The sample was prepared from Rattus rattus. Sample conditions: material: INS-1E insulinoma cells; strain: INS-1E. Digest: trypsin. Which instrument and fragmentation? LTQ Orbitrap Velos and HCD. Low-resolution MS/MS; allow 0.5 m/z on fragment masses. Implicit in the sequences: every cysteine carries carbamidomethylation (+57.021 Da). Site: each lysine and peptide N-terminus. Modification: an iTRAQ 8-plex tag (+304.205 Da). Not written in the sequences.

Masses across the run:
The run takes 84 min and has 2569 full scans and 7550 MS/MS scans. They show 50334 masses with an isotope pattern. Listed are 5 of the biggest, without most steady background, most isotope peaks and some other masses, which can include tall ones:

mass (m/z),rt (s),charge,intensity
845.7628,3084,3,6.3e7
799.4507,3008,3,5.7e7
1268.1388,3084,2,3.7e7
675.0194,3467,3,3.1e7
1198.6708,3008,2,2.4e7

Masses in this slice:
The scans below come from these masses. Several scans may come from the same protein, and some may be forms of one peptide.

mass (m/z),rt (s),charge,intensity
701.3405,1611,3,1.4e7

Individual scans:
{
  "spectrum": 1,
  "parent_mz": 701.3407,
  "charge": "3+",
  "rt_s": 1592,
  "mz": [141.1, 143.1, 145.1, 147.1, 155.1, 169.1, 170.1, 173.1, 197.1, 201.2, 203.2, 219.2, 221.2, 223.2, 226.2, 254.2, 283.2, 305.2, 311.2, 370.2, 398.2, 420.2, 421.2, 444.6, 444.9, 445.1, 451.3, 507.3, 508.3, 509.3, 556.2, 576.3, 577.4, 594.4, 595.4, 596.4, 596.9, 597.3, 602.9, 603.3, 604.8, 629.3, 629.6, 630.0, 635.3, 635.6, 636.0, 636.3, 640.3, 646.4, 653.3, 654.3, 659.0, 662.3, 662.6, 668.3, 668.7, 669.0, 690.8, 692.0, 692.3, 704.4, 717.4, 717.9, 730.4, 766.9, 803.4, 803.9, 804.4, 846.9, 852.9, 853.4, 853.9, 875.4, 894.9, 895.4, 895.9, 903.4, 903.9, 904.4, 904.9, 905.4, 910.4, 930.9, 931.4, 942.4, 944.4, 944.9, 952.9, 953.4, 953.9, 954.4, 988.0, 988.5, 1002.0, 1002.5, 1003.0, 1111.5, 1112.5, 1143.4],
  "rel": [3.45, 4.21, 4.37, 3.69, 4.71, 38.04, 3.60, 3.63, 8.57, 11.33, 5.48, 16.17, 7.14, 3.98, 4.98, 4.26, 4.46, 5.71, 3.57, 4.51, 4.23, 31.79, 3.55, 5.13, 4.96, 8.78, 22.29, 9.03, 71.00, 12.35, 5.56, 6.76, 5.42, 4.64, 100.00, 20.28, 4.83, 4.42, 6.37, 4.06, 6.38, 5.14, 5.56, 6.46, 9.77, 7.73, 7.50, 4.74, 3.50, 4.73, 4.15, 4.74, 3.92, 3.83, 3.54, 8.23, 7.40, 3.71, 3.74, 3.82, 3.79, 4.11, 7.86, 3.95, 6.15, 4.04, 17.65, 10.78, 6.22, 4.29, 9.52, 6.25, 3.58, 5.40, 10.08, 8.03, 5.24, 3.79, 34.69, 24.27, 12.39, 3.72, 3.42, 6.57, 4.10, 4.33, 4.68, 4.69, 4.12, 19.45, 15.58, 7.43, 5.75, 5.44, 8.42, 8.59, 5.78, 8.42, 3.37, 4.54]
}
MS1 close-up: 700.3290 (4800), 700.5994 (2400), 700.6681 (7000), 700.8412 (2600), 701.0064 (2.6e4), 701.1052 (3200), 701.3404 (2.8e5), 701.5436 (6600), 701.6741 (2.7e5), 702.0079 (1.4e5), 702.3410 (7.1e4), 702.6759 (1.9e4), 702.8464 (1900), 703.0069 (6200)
Candidate sequences:
1. M[Oxidation]GCPQCGHVSSEK picked at isotope +1 | 60%
2. DSSHSEDSEGTTNK | 5%
Another sequence also explains some of the peaks.
Interpreted peaks (top candidate):
| m/z | ion |
|---|---|
| 595.4 | y8-H2O^2+ |
| 451.3 | y1 |
| 1111.5 | b7 |
| 668.3 | y9^2+ |
| 853.4 | y5 |
| 1112.5 | b7 isotope |

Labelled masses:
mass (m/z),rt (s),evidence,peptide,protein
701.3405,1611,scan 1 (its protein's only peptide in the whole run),M[Oxidation]GCPQCGHVSSEK picked at isotope +1 (uncertain),"Rnf213, if the peptide is right (rests on one peptide)"